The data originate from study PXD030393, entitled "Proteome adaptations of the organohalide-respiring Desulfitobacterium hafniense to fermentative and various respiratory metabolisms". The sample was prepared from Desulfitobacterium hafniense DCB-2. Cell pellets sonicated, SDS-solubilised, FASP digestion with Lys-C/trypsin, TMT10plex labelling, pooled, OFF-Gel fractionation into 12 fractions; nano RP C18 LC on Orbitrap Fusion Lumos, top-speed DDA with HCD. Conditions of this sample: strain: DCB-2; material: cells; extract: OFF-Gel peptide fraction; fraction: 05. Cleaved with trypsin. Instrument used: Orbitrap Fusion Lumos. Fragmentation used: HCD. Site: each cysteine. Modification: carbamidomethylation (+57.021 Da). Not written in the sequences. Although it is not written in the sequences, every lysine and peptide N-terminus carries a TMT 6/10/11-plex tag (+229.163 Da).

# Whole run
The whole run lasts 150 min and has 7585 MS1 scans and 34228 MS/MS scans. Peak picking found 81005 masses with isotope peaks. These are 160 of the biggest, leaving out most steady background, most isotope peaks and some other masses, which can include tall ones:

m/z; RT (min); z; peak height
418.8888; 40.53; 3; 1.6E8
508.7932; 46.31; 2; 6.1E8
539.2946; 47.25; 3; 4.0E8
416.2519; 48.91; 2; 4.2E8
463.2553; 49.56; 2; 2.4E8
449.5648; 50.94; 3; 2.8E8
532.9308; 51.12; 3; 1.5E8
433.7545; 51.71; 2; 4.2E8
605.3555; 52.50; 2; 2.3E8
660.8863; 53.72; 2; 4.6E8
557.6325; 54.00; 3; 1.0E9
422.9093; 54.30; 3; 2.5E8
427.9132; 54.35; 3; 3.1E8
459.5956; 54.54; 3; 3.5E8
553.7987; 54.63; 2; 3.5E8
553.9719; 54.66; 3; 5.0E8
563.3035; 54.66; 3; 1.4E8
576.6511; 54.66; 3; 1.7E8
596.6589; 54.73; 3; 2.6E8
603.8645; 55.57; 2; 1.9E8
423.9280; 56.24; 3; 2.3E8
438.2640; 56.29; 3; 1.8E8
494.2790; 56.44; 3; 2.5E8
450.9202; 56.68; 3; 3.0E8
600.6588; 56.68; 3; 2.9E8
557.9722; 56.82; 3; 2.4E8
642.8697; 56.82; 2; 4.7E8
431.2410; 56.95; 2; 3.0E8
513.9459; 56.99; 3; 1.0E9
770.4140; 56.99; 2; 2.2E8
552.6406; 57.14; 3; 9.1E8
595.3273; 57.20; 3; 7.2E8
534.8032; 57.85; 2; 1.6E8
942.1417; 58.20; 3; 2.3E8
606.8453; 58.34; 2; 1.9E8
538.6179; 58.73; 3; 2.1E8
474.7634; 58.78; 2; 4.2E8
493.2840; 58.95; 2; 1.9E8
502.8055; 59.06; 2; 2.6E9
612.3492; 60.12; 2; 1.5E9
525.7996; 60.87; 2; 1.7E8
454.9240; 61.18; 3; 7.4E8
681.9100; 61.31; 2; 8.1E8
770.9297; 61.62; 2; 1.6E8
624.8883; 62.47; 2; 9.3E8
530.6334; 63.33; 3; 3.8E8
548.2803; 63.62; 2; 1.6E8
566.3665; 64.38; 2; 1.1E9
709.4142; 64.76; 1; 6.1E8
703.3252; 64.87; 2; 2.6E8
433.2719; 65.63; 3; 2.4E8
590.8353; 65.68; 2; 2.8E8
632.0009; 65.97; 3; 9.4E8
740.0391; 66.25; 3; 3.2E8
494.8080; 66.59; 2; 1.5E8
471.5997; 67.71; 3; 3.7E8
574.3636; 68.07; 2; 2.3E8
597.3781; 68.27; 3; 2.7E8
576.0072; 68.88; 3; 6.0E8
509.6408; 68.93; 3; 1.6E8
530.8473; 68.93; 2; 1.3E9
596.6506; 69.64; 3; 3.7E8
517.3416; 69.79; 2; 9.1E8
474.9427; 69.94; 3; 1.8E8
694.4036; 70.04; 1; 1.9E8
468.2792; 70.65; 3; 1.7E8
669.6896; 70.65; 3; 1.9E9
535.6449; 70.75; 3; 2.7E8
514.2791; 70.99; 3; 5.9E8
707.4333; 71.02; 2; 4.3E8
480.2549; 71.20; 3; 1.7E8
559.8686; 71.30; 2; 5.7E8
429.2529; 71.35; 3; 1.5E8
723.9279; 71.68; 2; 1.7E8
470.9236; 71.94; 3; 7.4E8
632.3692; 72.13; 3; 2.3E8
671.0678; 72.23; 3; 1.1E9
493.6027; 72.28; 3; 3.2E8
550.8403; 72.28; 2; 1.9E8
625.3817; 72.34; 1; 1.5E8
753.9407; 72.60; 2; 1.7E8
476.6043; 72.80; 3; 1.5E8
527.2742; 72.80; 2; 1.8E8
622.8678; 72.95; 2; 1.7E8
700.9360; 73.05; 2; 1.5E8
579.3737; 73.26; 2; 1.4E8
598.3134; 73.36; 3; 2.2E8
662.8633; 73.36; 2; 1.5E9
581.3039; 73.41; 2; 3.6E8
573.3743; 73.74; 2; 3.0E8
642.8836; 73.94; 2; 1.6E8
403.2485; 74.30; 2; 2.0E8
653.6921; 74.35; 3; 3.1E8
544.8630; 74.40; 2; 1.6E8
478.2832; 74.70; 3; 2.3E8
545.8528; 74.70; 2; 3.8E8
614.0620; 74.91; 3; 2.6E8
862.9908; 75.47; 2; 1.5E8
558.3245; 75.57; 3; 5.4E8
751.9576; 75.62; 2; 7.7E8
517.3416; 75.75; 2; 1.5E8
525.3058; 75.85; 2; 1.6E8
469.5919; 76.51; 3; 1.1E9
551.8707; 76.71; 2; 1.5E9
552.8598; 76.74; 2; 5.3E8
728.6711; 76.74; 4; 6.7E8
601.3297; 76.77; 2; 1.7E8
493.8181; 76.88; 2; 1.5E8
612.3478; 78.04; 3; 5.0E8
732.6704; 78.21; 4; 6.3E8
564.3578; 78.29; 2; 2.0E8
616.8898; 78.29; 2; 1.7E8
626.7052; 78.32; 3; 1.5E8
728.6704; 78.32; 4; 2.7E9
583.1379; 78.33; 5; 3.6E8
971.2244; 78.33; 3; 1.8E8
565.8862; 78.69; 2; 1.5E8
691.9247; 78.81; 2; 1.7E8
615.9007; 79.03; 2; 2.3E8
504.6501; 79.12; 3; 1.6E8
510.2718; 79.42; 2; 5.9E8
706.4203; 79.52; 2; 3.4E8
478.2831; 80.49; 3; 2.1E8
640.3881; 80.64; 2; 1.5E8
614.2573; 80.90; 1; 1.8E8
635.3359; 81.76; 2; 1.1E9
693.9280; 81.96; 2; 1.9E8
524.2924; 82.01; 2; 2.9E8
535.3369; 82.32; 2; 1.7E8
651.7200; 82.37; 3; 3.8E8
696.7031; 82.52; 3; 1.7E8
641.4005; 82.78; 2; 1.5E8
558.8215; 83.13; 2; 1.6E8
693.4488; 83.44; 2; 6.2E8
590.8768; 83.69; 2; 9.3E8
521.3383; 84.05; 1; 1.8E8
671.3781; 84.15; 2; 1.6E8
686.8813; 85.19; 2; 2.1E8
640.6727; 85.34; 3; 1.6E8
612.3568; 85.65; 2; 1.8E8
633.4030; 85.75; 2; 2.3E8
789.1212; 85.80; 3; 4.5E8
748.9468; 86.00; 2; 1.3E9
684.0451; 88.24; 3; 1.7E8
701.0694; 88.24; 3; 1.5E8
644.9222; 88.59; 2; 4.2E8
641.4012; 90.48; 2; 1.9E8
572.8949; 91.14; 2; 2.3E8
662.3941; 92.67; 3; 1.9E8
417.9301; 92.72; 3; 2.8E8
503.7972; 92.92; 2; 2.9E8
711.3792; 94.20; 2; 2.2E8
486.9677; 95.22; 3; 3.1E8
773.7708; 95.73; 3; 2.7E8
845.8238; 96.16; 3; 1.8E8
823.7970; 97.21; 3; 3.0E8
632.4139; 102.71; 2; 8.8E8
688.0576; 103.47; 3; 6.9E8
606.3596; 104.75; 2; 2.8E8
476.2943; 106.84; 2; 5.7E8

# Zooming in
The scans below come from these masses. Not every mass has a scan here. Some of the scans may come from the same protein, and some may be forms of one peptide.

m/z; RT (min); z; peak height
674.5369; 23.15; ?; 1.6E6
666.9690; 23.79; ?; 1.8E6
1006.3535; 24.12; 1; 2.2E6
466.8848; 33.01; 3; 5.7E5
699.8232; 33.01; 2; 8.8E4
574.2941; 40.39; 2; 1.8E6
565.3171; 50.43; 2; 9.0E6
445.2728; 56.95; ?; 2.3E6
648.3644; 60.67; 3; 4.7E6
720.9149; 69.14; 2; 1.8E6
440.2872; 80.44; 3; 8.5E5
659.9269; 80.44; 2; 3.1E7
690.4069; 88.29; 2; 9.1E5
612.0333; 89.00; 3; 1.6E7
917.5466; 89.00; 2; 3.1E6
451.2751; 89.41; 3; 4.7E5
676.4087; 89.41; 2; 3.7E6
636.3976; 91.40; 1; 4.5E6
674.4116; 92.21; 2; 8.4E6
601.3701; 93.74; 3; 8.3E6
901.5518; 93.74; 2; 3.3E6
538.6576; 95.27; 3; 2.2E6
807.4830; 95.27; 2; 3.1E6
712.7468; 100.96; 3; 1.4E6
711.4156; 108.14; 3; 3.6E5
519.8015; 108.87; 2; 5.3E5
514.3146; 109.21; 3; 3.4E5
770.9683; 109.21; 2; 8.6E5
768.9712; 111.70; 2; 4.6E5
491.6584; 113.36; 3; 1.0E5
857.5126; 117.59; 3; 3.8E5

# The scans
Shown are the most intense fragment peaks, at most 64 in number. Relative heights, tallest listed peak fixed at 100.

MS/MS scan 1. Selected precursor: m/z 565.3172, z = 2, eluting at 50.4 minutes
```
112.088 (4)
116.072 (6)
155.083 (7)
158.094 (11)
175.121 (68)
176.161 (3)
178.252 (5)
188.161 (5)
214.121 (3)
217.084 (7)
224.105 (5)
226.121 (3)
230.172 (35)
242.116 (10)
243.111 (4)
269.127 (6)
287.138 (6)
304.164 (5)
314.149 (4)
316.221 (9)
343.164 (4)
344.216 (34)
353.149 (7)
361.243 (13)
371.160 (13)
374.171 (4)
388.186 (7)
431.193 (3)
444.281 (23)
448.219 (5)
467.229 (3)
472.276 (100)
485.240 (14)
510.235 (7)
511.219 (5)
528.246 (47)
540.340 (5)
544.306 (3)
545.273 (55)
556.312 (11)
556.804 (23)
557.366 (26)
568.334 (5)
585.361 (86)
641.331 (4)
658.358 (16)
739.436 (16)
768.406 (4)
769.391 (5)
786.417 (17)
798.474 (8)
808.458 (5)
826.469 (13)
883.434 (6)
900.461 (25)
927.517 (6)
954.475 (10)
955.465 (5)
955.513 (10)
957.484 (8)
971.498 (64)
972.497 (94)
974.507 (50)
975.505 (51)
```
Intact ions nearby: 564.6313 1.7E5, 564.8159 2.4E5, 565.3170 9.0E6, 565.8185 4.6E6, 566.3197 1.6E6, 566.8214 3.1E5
Peptide: NQLPGSER
ID confidence: 99%
Explained peaks:
y1	175.12
y2	304.16
y4	448.22
y5	545.27
y6	658.36
y7	786.42
b1	344.22
b2	472.28
b3	585.36
b5	739.44
b6	826.47
b7	955.51
y1-NH3	158.09
y2-NH3	287.14
y3-NH3	374.17
y4-NH3	431.19
y5-NH3	528.25
y6-NH3	641.33
y7-H2O	768.41
y7-NH3	769.39
b3-NH3	568.33
b6-H2O	808.46
a1	316.22
a2	444.28
a3	557.37
a6	798.47
a7	927.52
p-H2O^2+	556.31
p-NH3^2+	556.80
PG internal	155.08
SE internal	217.08
PGS-H2O internal	224.11
PGS internal	242.12
PGSE internal	371.16
Imm-R-NH3	112.09
whole tag	230.17

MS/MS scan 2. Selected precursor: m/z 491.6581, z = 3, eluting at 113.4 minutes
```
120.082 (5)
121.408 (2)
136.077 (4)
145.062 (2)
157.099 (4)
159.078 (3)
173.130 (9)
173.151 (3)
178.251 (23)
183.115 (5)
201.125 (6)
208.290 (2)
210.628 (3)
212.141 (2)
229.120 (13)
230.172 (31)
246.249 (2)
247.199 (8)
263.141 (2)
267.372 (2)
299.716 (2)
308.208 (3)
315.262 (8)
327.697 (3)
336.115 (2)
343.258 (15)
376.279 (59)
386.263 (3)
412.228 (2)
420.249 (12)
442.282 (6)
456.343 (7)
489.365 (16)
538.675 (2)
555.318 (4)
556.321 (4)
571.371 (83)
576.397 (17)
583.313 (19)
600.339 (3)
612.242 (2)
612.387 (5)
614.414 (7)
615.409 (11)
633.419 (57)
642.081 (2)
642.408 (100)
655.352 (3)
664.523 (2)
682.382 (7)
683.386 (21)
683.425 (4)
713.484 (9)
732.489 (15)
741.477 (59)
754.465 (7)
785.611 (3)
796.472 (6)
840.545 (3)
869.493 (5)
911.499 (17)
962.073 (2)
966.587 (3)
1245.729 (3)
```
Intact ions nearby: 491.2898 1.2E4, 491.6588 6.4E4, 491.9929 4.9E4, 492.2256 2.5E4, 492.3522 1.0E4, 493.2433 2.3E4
Peptide: IIDAVVGSLK
ID confidence: 99%
Explained peaks:
y1	376.28
y2	489.37
y3	576.40
y4	633.42
y5	732.49
b1	343.26
b2	456.34
b3	571.37
b4	642.41
b5	741.48
b6	840.55
y4-H2O	615.41
y4-H2O^2+	308.21
b8-H2O	966.59
a1	315.26
a4	614.41
a5	713.48
GS internal	145.06
VG internal	157.10
SL-CO internal	173.13
SL-H2O internal	183.12
SL internal	201.13
ID internal	229.12
whole tag	230.17

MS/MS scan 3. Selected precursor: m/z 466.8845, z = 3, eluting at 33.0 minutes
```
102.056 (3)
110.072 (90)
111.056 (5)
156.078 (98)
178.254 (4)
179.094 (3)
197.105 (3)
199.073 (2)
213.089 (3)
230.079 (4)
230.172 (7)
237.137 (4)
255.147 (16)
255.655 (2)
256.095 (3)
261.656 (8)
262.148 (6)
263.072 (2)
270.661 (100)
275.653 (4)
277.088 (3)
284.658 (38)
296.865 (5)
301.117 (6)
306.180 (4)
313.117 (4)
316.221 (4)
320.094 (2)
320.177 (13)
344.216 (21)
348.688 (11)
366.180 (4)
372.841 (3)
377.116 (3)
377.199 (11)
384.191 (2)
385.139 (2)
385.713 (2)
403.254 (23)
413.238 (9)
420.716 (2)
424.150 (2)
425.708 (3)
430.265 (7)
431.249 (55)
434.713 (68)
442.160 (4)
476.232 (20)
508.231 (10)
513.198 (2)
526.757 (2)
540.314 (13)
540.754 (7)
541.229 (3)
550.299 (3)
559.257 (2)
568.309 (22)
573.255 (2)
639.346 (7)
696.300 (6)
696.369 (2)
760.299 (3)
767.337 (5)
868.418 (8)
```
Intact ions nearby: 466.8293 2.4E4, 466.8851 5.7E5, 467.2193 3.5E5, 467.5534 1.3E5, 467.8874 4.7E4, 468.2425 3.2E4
Peptide: NSHAGGDM[Oxidation]EVH
ID confidence: 99%
Explained peaks:
y1	156.08
y2	255.15
y3	384.19
y7	760.30
b1	344.22
b2	431.25
b3	568.31
b3^2+	284.66
b4	639.35
b4^2+	320.18
b5	696.37
b5^2+	348.69
b6^2+	377.20
b7	868.42
b7^2+	434.71
b8^2+	508.23
y2-H2O	237.14
y3-H2O	366.18
y7-CH4SO	696.30
y8-CH4SO	767.34
b2-H2O	413.24
b3-H2O	550.30
b3-H2O^2+	275.65
b7-H2O^2+	425.71
a1	316.22
a2	403.25
a3	540.31
GGD internal	230.08
DM[Oxidation] internal	263.07
M[Oxidation]E internal	277.09
AGGD internal	301.12
GDM[Oxidation] internal	320.09
GGDM[Oxidation] internal	377.12
Imm-E	102.06
Imm-H	110.07
whole tag	230.17

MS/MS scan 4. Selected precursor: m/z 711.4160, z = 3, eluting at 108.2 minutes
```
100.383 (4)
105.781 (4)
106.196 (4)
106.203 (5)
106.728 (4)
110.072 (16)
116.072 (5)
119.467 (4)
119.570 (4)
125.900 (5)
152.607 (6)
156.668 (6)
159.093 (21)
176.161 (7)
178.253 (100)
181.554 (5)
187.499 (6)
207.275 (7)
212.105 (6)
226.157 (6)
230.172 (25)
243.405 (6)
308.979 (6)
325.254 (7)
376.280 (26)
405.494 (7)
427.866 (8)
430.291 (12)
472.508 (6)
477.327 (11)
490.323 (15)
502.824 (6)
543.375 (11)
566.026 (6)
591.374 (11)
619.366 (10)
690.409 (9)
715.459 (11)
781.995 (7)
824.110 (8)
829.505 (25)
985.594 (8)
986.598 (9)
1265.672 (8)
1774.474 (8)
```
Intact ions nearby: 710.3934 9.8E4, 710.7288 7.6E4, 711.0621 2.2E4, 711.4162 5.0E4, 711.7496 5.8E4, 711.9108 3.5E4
Peptide: SIITANWSQVIAENK
ID confidence: 99%
Explained peaks:
y1	376.28
y2	490.32
y3	619.37
y4	690.41
b2	430.29
b3	543.38
b5	715.46
b6	829.51
Imm-W	159.09
whole tag	230.17

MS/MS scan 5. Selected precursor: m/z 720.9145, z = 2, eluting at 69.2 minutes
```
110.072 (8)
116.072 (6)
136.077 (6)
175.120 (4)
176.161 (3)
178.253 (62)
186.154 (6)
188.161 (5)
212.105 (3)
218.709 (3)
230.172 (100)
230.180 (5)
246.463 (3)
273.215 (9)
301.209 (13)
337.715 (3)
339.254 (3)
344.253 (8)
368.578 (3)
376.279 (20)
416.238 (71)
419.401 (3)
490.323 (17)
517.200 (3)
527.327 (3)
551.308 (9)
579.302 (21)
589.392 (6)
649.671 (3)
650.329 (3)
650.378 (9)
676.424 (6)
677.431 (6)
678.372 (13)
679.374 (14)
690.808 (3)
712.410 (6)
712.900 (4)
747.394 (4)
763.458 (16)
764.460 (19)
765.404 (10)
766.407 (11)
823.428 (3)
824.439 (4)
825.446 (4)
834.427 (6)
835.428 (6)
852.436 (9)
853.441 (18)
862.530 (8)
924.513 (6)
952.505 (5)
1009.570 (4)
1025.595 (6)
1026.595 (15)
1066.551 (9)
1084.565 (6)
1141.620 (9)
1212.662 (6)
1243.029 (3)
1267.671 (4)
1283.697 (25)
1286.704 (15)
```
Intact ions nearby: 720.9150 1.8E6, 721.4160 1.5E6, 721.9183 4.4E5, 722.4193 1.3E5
Peptide: ADYVSSVNK
ID confidence: 99%
Explained peaks:
y1	376.28
y2	490.32
y3	589.39
y4	676.42
y5	763.46
y6	862.53
y7	1025.60
b1	301.21
b2	416.24
b3	579.30
b4	678.37
b5	765.40
b6	852.44
b5-H2O	747.39
b6-H2O	834.43
a1	273.22
a3	551.31
a4	650.38
a6	824.44
Imm-Y	136.08
whole tag	230.17
b6-H2O iso1	835.43

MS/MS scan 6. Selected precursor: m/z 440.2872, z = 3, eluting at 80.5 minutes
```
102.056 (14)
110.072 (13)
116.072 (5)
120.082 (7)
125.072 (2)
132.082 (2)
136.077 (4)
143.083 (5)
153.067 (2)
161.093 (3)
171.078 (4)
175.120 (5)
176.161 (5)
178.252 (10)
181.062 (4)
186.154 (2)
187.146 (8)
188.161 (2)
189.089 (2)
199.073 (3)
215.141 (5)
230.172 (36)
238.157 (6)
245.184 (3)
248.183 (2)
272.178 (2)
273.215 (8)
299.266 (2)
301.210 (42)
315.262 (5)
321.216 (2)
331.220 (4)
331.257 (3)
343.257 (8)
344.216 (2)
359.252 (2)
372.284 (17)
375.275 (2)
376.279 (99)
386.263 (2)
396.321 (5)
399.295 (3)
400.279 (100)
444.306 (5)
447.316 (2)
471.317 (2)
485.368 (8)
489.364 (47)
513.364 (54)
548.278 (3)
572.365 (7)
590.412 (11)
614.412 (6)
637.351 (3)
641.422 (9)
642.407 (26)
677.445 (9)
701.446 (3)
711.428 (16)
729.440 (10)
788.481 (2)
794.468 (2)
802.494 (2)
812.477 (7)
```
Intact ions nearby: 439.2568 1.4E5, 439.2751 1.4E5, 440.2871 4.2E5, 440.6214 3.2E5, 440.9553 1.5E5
Peptide: AVIESTLK
ID confidence: 99%
Explained peaks:
y1	376.28
y2	489.36
y2^2+	245.18
y3	590.41
y4	677.45
b1	301.21
b2	400.28
b3	513.36
b4	642.41
b5	729.44
y1-NH3	359.25
y5-H2O	788.48
b5-H2O	711.43
b6-H2O	812.48
a1	273.22
a2	372.28
a3	485.37
a4	614.41
a5	701.45
ST-CO internal	161.09
ST-H2O internal	171.08
TL-CO internal	187.15
ST internal	189.09
TL internal	215.14
Imm-E	102.06
whole tag	230.17

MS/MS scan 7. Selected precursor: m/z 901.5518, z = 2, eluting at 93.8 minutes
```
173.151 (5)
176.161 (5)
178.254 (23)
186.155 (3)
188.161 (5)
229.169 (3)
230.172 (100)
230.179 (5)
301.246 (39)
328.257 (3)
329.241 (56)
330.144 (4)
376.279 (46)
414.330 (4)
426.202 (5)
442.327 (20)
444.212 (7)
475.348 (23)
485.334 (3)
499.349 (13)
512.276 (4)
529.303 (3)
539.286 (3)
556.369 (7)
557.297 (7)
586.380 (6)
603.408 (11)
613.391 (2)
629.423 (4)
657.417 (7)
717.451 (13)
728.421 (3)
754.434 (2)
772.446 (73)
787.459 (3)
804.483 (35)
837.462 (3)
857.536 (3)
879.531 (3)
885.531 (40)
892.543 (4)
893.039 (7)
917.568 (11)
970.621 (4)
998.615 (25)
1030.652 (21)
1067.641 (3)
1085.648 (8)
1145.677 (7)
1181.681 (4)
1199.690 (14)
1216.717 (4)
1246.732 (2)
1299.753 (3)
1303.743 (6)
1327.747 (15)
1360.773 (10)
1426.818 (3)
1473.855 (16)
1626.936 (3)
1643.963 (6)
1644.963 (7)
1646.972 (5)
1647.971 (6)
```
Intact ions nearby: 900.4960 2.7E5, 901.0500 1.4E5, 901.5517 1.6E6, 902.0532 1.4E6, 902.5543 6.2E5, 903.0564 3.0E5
Peptide: VLGGTDLISNQVK
ID confidence: 99%
Explained peaks:
y1	376.28
y2	475.35
y3	603.41
y4	717.45
y5	804.48
y6	917.57
y7	1030.65
y8	1145.68
y9	1246.73
y10	1303.74
y11	1360.77
y12	1473.86
b1	329.24
b2	442.33
b3	499.35
b4	556.37
b5	657.42
b6	772.45
b7	885.53
b8	998.62
b9	1085.65
b10	1199.69
b11	1327.75
b12	1426.82
y3-NH3	586.38
y5-NH3	787.46
y12-H2O^2+	728.42
b6-H2O	754.43
b9-H2O	1067.64
b10-H2O	1181.68
a1	301.25
a2	414.33
a5	629.42
a7	857.54
a8	970.62
a11	1299.75
p-H2O^2+	892.54
p-NH3^2+	893.04
SNQ internal	330.14
whole tag	230.17

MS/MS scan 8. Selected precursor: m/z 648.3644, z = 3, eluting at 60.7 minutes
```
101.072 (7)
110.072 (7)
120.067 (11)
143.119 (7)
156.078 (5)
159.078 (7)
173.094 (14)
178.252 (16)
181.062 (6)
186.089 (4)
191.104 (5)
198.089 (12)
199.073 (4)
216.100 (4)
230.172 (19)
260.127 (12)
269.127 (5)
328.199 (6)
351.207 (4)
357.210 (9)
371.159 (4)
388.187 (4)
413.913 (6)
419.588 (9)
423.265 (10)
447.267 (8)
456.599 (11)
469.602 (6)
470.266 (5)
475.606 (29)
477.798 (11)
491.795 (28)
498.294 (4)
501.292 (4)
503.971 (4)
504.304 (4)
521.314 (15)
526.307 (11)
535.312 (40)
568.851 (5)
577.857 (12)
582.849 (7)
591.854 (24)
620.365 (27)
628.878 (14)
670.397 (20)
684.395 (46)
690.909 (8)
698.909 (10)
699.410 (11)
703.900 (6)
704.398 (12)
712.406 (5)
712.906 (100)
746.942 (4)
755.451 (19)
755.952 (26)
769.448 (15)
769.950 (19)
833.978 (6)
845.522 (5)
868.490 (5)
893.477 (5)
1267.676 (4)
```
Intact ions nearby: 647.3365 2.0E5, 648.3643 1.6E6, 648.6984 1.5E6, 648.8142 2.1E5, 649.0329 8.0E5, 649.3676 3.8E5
Peptide: EKEHSLGQGIQSAT
ID confidence: 99%
Explained peaks:
y1	120.07
y2	191.10
b3	845.52
b3^2+	423.27
b4^2+	491.80
b5^2+	535.31
b6^2+	591.85
b7^2+	620.37
b8^2+	684.40
b9^2+	712.91
b10^2+	769.45
y2-H2O	173.09
y3-H2O	260.13
y4-H2O	388.19
b5-H2O^2+	526.31
b6-H2O^2+	582.85
b9-H2O^2+	703.90
b9-NH3^2+	704.40
SA internal	159.08
GQ internal	186.09
QS-H2O internal	198.09
QS internal	216.10
Imm-Q	101.07
Imm-H	110.07
whole tag	230.17
b10^2+ iso1	769.95

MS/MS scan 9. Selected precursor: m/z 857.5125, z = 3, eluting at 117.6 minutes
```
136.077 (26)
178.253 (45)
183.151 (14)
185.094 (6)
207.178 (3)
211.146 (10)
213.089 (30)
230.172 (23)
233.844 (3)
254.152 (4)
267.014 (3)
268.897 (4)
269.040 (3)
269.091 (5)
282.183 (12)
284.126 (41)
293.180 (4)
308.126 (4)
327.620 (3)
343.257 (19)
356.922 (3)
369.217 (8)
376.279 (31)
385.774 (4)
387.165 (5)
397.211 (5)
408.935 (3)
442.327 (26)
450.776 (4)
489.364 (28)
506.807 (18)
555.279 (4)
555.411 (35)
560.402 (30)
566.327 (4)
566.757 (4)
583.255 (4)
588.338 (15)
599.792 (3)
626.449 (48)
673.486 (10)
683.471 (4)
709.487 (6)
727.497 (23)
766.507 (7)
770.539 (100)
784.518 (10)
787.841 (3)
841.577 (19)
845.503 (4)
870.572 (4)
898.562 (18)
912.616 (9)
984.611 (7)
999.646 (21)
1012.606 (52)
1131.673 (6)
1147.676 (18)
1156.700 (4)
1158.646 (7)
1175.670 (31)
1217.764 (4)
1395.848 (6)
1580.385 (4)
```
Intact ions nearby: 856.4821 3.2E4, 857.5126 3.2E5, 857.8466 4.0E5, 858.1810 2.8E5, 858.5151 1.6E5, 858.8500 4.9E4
Peptide: IVLATGNNYPDALSAAPLALK
ID confidence: 99%
Explained peaks:
y1	376.28
y2	489.36
y3	560.40
y4	673.49
y5	770.54
y5^2+	385.77
y6	841.58
y7	912.62
y8	999.65
y12	1395.85
b1	343.26
b2	442.33
b3	555.41
b4	626.45
b5	727.50
b6	784.52
b7	898.56
b8	1012.61
b9	1175.67
b5-H2O	709.49
b6-H2O	766.51
b9-NH3	1158.65
a7	870.57
a8	984.61
a9	1147.68
PL-CO internal	183.15
PD-CO internal	185.09
PL internal	211.15
PD internal	213.09
APL internal	282.18
PDA internal	284.13
TGNN internal	387.17
PDAL internal	397.21
PDALSA internal	555.28
Imm-Y	136.08
whole tag	230.17

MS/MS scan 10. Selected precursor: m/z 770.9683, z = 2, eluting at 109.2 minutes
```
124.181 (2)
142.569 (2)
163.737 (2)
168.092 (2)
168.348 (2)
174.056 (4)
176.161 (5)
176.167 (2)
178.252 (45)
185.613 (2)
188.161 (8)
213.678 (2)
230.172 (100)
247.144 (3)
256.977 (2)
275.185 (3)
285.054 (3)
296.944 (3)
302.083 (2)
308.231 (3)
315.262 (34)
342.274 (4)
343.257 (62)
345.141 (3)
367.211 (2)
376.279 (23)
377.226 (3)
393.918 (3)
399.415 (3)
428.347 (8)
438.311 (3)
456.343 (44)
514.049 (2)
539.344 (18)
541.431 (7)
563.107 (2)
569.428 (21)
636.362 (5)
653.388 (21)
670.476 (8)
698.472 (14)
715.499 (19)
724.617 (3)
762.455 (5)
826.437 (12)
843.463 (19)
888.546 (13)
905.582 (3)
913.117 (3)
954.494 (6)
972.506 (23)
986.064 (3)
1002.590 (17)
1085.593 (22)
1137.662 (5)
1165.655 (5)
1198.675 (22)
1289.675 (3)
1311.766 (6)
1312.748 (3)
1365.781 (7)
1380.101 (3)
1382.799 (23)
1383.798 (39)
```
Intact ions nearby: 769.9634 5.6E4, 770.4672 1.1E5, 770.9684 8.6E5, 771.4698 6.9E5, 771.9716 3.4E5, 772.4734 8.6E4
Peptide: LLLEW[Trp->Kynurenin]NYK
ID confidence: 90%
Explained peaks:
y1	376.28
y2	539.34
y3	653.39
y4	843.46
y5	972.51
y6	1085.59
y7	1198.68
b1	343.26
b2	456.34
b3	569.43
b4	698.47
b5	888.55
b6	1002.59
b7	1165.66
y3-NH3	636.36
y4-NH3	826.44
y5-H2O	954.49
a1	315.26
a2	428.35
a3	541.43
a4	670.48
a7	1137.66
p-NH3^2+	762.46
whole tag	230.17

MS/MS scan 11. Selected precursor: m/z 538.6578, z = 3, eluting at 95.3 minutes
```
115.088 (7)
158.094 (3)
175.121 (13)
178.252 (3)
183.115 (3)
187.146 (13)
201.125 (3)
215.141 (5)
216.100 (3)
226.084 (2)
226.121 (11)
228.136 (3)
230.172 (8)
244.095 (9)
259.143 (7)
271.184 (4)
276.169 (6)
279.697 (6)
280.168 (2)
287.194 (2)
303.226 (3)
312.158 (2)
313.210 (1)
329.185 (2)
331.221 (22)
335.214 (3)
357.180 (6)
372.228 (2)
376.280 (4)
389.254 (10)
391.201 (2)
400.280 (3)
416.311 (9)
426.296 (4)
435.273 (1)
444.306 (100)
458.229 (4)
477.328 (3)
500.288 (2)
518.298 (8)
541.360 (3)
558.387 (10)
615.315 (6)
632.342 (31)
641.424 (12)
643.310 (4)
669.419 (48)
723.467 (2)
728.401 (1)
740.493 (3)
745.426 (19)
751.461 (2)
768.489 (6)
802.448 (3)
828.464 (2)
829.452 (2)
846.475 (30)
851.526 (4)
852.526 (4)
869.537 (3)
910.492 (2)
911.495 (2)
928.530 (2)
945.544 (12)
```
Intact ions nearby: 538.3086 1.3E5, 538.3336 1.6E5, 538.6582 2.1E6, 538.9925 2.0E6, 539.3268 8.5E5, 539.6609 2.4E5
Peptide: TLPQVTLNEITR
ID confidence: 99%
Explained peaks:
y1	175.12
y2	276.17
y3	389.25
y4	518.30
y5	632.34
y6	745.43
y7	846.48
y8	945.54
b1	331.22
b2	444.31
b3	541.36
b4	669.42
b5	768.49
b6	869.54
y1-NH3	158.09
y2-NH3	259.14
y3-NH3	372.23
y4-H2O	500.29
y5-NH3	615.32
y6-NH3	728.40
y7-H2O	828.46
y7-NH3	829.45
b2-H2O	426.30
b5-NH3	751.46
b6-H2O	851.53
a1	303.23
a2	416.31
a4	641.42
a5	740.49
VT-H2O internal	183.12
TL-CO internal	187.15
VT internal	201.13
TL internal	215.14
NE-CO internal	216.10
NE-H2O internal	226.08
PQ internal	226.12
QV internal	228.14
NE internal	244.10
QVT internal	329.19
LNE internal	357.18
TLNE internal	458.23
whole tag	230.17
b6-H2O iso1	852.53

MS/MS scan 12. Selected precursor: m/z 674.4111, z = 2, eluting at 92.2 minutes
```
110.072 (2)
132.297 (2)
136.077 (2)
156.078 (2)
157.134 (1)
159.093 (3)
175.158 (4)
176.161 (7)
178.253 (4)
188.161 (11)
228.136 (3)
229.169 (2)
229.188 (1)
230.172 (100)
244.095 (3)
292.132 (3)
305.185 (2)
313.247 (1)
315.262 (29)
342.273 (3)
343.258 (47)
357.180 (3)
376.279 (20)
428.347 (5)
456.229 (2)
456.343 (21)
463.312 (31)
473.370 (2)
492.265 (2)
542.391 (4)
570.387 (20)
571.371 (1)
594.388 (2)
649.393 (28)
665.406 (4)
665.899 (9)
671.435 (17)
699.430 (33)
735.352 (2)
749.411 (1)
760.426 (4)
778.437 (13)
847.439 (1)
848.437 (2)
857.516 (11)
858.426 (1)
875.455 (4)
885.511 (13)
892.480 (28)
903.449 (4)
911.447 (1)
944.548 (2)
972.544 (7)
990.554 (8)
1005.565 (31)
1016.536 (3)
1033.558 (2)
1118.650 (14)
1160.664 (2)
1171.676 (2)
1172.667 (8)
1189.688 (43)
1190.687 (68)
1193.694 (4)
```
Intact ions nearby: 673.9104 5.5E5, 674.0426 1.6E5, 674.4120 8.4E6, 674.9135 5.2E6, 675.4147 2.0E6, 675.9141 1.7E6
Peptide: LLNEWSK
ID confidence: 99%
Explained peaks:
y1	376.28
y2	463.31
y3	649.39
y4	778.44
y5	892.48
y6	1005.57
b1	343.26
b2	456.34
b3	570.39
b4	699.43
b5	885.51
b6	972.54
y4-H2O	760.43
y5-NH3	875.46
a1	315.26
a2	428.35
a3	542.39
a4	671.44
a5	857.52
a6	944.55
p-H2O^2+	665.41
p-NH3^2+	665.90
LN internal	228.14
NE internal	244.10
LNE internal	357.18
Imm-W	159.09
whole tag	230.17

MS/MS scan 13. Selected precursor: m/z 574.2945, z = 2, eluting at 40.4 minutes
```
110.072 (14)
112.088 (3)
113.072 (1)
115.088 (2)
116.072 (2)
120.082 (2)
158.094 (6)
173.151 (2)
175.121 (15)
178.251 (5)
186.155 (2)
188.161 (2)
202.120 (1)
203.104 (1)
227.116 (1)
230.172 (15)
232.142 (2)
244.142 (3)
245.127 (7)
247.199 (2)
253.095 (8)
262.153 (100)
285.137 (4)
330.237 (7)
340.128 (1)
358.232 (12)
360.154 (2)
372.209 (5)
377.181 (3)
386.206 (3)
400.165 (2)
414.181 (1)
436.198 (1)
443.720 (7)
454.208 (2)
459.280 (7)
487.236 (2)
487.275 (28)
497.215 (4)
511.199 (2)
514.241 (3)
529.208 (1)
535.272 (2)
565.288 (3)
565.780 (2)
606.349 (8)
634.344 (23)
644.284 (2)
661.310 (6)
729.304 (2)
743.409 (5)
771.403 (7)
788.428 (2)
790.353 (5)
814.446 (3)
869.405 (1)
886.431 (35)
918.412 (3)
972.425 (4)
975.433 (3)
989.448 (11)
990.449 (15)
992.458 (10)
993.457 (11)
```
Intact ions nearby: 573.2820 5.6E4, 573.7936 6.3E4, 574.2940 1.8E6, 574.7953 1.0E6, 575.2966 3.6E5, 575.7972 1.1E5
Peptide: QEFHDSR
ID confidence: 99%
Explained peaks:
y1	175.12
y2	262.15
y3	377.18
y4	514.24
y5	661.31
y6	790.35
b1	358.23
b2	487.28
b3	634.34
b4	771.40
b4^2+	386.21
b5	886.43
b5^2+	443.72
b6^2+	487.24
y1-NH3	158.09
y2-H2O	244.14
y2-NH3	245.13
y3-NH3	360.15
y4-NH3	497.22
y5-NH3	644.28
b5-NH3	869.41
a1	330.24
a2	459.28
a3	606.35
a4	743.41
p-H2O^2+	565.29
p-NH3^2+	565.78
HD internal	253.10
FH internal	285.14
HDS internal	340.13
FHD internal	400.17
EFH internal	414.18
EFHD internal	529.21
Imm-H	110.07
Imm-R-NH3	112.09
Imm-F	120.08
whole tag	230.17

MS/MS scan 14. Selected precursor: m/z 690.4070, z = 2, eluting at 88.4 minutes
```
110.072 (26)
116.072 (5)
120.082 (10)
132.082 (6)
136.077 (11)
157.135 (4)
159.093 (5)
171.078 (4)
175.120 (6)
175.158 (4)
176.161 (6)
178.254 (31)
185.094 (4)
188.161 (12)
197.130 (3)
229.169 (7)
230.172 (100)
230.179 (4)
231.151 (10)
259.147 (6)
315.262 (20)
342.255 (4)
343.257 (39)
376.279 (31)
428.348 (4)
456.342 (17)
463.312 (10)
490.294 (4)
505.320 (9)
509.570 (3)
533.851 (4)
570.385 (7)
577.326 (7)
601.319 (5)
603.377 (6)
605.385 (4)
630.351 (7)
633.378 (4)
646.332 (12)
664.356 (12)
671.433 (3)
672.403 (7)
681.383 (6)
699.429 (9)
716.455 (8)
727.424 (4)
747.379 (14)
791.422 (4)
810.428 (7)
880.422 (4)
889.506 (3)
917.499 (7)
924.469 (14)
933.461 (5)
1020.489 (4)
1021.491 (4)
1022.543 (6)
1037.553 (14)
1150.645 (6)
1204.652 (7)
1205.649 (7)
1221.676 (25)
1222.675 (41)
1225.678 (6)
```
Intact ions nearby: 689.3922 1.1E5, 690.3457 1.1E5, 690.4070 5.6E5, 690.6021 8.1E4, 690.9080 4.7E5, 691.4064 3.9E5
Compared with scan 12, the neutral mass is about 31.99 Da heavier. Recurring here: scan 12's b1, b2, b3, b4, y1 and y2. Shifted by that mass: scan 12's b5 to 917.50, y3 to 681.38, y4 to 810.43, y5 to 924.47, y6 to 1037.55.
Peptide: LLNEW[Dioxidation]SK
ID confidence: 90%
Explained peaks:
y1	376.28
y2	463.31
y3	681.38
y4	810.43
y5	924.47
y6	1037.55
b1	343.26
b2	456.34
b3	570.39
b4	699.43
b5	917.50
y3-NH3	664.36
a1	315.26
a2	428.35
a4	671.43
a5	889.51
Imm-W	159.09
whole tag	230.17

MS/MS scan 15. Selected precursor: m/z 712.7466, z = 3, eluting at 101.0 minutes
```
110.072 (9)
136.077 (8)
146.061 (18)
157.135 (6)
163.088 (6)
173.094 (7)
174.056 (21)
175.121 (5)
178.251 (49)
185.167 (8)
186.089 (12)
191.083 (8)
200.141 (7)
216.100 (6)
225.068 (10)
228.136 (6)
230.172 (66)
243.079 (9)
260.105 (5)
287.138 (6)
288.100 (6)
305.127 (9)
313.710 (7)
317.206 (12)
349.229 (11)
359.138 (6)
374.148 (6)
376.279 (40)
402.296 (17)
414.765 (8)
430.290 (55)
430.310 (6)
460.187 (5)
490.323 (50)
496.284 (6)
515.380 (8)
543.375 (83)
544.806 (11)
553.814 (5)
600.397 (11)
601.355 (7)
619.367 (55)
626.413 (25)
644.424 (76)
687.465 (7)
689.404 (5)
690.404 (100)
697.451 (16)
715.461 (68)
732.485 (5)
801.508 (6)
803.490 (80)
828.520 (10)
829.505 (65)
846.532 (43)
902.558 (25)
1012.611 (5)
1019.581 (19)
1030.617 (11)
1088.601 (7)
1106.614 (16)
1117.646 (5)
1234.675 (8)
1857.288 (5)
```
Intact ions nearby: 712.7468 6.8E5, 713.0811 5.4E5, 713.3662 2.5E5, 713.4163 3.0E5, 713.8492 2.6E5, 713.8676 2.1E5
Relative to scan 4, the neutral mass is about 3.99 Da heavier. The peaks in common include scan 4's b2, b3, b5, b6, y1, y2, y3 and y4.
Peptide: SIITANW[Trp->Kynurenin]SQVIAENK
ID confidence: 90%
Explained peaks:
y1	376.28
y2	490.32
y3	619.37
y4	690.40
y5	803.49
y6	902.56
y7	1030.62
y8	1117.65
b1	317.21
b2	430.29
b3	543.38
b4	644.42
b5	715.46
b6	829.51
b7	1019.58
b8	1106.61
b9	1234.68
y3-H2O	601.36
y7-H2O	1012.61
b4-H2O	626.41
b5-H2O	697.45
b8-H2O	1088.60
a2	402.30
a3	515.38
a5	687.47
a6	801.51
TA internal	173.09
AN internal	186.09
QV-CO internal	200.14
SQ internal	216.10
QV internal	228.14
TAN internal	287.14
NW[Trp->Kynurenin] internal	305.13
whole tag	230.17

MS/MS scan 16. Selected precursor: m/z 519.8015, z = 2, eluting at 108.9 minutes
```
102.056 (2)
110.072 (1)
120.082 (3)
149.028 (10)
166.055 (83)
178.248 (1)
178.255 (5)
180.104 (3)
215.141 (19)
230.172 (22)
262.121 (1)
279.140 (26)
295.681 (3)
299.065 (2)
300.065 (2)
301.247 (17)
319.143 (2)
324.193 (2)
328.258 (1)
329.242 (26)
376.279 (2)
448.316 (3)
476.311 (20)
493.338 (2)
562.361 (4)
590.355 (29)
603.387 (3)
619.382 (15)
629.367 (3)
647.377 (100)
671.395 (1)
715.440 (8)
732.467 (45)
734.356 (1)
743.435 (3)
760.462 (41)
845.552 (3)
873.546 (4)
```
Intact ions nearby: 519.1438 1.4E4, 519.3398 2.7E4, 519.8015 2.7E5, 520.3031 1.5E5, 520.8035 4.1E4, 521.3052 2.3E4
Peptide: VFNGLLM[Oxidation]
ID confidence: 99%
Explained peaks:
y1	166.06
y2	279.14
b1	329.24
b2	476.31
b3	590.36
b4	647.38
b5	760.46
b6	873.55
y1-CH4SO	102.06
y2-CH4SO	215.14
b4-H2O	629.37
b5-NH3	743.44
a1	301.25
a2	448.32
a3	562.36
a4	619.38
a5	732.47
a6	845.55
FN internal	262.12
FNG internal	319.14
Imm-F	120.08
whole tag	230.17

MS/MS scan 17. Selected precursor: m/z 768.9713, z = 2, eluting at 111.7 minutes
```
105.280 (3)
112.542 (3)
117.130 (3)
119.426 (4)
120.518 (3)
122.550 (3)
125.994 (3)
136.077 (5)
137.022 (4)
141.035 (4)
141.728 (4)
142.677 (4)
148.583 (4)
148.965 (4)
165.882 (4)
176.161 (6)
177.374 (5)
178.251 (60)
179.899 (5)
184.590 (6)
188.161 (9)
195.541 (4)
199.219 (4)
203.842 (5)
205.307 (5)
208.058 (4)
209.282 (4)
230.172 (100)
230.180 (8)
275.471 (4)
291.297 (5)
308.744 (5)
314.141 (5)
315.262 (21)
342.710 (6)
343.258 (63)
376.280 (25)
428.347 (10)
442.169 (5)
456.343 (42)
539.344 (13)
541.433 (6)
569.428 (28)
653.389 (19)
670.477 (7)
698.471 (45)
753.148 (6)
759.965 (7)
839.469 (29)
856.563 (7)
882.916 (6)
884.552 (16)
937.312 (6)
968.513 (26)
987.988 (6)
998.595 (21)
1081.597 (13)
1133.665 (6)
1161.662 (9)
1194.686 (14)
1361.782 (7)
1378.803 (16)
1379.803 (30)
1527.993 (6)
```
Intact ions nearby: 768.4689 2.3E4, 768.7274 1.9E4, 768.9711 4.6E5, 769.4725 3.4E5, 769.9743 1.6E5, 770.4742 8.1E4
Compared with scan 10, this peptide measures about 3.99 Da lighter. Shared peaks include scan 10's b1, b2, b3, b4, y1, y2 and y3. Moved by the same mass: scan 10's b5 to 884.55, b6 to 998.60, b7 to 1161.66, y4 to 839.47, y5 to 968.51.
Peptide: LLLEWNYK
ID confidence: 99%
Explained peaks:
y1	376.28
y2	539.34
y3	653.39
y4	839.47
y5	968.51
y6	1081.60
y7	1194.69
b1	343.26
b2	456.34
b3	569.43
b4	698.47
b5	884.55
b6	998.60
b7	1161.66
a1	315.26
a2	428.35
a3	541.43
a4	670.48
a5	856.56
a7	1133.67
p-H2O^2+	759.97
Imm-Y	136.08
whole tag	230.17

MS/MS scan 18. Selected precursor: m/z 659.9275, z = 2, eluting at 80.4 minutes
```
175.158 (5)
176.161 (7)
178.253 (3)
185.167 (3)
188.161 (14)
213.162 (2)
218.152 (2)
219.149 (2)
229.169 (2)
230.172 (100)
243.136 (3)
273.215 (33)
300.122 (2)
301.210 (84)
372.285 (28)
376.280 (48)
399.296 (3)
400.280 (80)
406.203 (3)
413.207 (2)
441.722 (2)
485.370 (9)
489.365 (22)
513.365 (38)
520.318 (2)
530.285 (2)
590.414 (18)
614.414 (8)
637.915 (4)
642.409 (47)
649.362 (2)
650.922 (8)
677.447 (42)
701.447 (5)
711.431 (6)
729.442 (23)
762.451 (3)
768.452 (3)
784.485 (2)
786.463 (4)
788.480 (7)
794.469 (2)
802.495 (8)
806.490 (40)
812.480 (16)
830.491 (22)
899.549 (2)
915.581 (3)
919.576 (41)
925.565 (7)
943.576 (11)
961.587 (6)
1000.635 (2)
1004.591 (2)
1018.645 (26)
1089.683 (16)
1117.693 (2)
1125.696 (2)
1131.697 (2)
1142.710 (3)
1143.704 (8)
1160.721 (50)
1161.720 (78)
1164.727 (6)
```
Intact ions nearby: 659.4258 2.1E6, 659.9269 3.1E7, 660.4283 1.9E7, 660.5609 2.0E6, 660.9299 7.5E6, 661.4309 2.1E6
The same neutral mass as scan 6, in a different charge state and at about the same time. Shared peaks include scan 6's b2, b3, b4, b5, y1, y2, y3 and y4.
Peptide: AVIESTLK
ID confidence: 99%
Explained peaks:
y1	376.28
y2	489.37
y3	590.41
y4	677.45
y5	806.49
y6	919.58
y7	1018.65
b1	301.21
b2	400.28
b3	513.37
b4	642.41
b5	729.44
b6	830.49
b7	943.58
y5-H2O	788.48
y7-H2O	1000.64
b5-H2O	711.43
b6-H2O	812.48
b7-H2O	925.57
a1	273.22
a2	372.29
a3	485.37
a4	614.41
a5	701.45
a6	802.50
a7	915.58
p-H2O^2+	650.92
VI-CO internal	185.17
VI internal	213.16
IE internal	243.14
whole tag	230.17

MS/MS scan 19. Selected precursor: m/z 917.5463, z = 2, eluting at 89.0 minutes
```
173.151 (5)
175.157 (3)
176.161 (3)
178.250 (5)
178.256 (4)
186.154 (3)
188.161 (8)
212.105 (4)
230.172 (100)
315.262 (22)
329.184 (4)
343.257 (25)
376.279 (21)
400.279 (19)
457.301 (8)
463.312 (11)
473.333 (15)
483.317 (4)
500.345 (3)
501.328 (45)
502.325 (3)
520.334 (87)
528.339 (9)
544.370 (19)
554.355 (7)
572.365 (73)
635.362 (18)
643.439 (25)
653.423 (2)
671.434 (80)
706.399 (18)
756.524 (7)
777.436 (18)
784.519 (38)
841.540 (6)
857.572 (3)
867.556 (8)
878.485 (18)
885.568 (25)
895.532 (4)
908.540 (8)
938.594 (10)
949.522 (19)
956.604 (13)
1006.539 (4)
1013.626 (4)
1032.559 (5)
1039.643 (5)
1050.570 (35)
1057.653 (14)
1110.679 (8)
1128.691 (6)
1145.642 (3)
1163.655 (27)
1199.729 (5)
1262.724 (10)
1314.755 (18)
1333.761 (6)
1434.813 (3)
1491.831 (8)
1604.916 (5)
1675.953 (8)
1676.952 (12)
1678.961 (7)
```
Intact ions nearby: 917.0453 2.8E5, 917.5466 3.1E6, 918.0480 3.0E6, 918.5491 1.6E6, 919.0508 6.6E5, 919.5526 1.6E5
Peptide: LGTAVITATAADGSK
ID confidence: 99%
Explained peaks:
y1	376.28
y2	463.31
y3	520.33
y4	635.36
y5	706.40
y6	777.44
y7	878.49
y8	949.52
y9	1050.57
y10	1163.66
y11	1262.72
y12	1333.76
y13	1434.81
y14	1491.83
b1	343.26
b2	400.28
b3	501.33
b4	572.37
b5	671.43
b6	784.52
b7	885.57
b8	956.60
b9	1057.65
b10	1128.69
b11	1199.73
b12	1314.76
y3-H2O	502.33
y9-H2O	1032.56
y10-H2O	1145.64
b3-H2O	483.32
b4-H2O	554.36
b5-H2O	653.42
b7-H2O	867.56
b8-H2O	938.59
b9-H2O	1039.64
b10-H2O	1110.68
a1	315.26
a3	473.33
a4	544.37
a5	643.44
a6	756.52
a7	857.57
p-H2O^2+	908.54
GTAV internal	329.18
whole tag	230.17

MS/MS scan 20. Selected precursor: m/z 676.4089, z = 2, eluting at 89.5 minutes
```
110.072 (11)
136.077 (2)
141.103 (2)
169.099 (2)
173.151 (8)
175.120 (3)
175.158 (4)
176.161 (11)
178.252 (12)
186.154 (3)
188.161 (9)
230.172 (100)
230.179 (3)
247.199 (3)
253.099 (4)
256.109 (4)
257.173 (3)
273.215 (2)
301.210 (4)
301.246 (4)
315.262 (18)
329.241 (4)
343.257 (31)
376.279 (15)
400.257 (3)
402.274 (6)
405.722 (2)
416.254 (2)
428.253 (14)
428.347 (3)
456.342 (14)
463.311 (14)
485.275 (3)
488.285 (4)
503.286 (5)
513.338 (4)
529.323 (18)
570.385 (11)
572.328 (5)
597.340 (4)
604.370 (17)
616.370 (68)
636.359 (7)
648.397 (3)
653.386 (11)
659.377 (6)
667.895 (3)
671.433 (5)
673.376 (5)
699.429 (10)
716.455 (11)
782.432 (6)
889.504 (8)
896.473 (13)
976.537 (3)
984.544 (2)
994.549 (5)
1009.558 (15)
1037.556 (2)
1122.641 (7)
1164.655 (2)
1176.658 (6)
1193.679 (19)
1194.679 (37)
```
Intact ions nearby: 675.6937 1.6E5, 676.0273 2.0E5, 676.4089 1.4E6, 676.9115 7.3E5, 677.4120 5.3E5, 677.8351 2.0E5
Compared with scan 12, this peptide measures about 4.00 Da heavier. The peaks in common include scan 12's b1, b2, b3, b4, y1 and y2. Moved by the same mass: scan 12's b5 to 889.50, b6 to 976.54, y3 to 653.39, y4 to 782.43, y5 to 896.47.
Peptide: LLNEW[Trp->Kynurenin]SK
ID confidence: 90%
Explained peaks:
y1	376.28
y2	463.31
y3	653.39
y4	782.43
y5	896.47
y6	1009.56
b1	343.26
b2	456.34
b3	570.39
b4	699.43
b5	889.50
b6	976.54
y3-NH3	636.36
a1	315.26
a2	428.35
a4	671.43
p-NH3^2+	667.90
whole tag	230.17

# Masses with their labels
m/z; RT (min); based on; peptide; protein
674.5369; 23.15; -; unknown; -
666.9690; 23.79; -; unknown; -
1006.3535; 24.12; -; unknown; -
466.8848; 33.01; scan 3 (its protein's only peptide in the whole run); NSHAGGDM[Oxidation]EVH; XkdN-like protein (B8FZ49) (rests on one peptide)
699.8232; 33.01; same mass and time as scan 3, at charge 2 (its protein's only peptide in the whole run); NSHAGGDM[Oxidation]EVH; XkdN-like protein (B8FZ49) (rests on one peptide)
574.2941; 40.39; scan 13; QEFHDSR; Uncharacterized protein (B8FYM3)
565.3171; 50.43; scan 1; NQLPGSER; Ig domain protein group 2 domain protein (B8FWI0)
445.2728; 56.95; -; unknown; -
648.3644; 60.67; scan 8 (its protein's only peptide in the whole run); EKEHSLGQGIQSAT; Metal dependent phosphohydrolase (B8G0P3) (rests on one peptide)
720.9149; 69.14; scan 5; ADYVSSVNK; Uncharacterized protein (B8FYM3)
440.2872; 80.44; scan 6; AVIESTLK; Trigger factor domain protein (B8FW10)
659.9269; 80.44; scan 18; AVIESTLK; Trigger factor domain protein (B8FW10)
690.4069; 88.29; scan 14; LLNEW[Dioxidation]SK; Trigger factor domain protein (B8FW10)
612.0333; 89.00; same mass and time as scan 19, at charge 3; LGTAVITATAADGSK; Ig domain protein group 2 domain protein (B8FWI0)
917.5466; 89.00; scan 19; LGTAVITATAADGSK; Ig domain protein group 2 domain protein (B8FWI0)
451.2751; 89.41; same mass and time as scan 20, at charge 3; LLNEW[Trp->Kynurenin]SK; Trigger factor domain protein (B8FW10)
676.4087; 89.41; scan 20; LLNEW[Trp->Kynurenin]SK; Trigger factor domain protein (B8FW10)
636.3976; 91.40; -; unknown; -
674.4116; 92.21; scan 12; LLNEWSK; Trigger factor domain protein (B8FW10)
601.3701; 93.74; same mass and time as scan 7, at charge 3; VLGGTDLISNQVK; Ig domain protein group 2 domain protein (B8FWI0)
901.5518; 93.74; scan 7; VLGGTDLISNQVK; Ig domain protein group 2 domain protein (B8FWI0)
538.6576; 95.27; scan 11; TLPQVTLNEITR; Ig domain protein group 2 domain protein (B8FWI0)
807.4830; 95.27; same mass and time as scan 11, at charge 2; TLPQVTLNEITR; Ig domain protein group 2 domain protein (B8FWI0)
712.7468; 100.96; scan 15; SIITANW[Trp->Kynurenin]SQVIAENK; Trigger factor domain protein (B8FW10)
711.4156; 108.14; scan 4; SIITANWSQVIAENK; Trigger factor domain protein (B8FW10)
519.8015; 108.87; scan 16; VFNGLLM[Oxidation]; Ig domain protein group 2 domain protein (B8FWI0)
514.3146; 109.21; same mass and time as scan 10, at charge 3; LLLEW[Trp->Kynurenin]NYK; Trigger factor domain protein (B8FW10)
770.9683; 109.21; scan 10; LLLEW[Trp->Kynurenin]NYK; Trigger factor domain protein (B8FW10)
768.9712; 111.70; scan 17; LLLEWNYK; Trigger factor domain protein (B8FW10)
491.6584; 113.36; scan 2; IIDAVVGSLK; Uncharacterized protein (B8FYM3)
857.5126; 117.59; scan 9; IVLATGNNYPDALSAAPLALK; Ig domain protein group 2 domain protein (B8FWI0)

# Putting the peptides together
- Scans 1, 7, 9, 11, 16 and 19: 6 peptides of Ig domain protein group 2 domain protein (Dhaf_4476, B8FWI0). These scans cover residues 77-83, 166-180, 304-324, 335-346 and 453-473 of its 570 residues.
- Scans 2, 5 and 13: 3 peptides of Uncharacterized protein (Dhaf_2923, B8FYM3). These scans cover residues 150-159, 197-203 and 340-348 of its 415 residues.
- Scans 4, 6, 10, 12, 14, 15, 17, 18 and 20: 4 peptides of Trigger factor domain protein (Dhaf_0732, B8FW10). These scans cover residues 28-42, 161-175 and 293-300 of its 311 residues.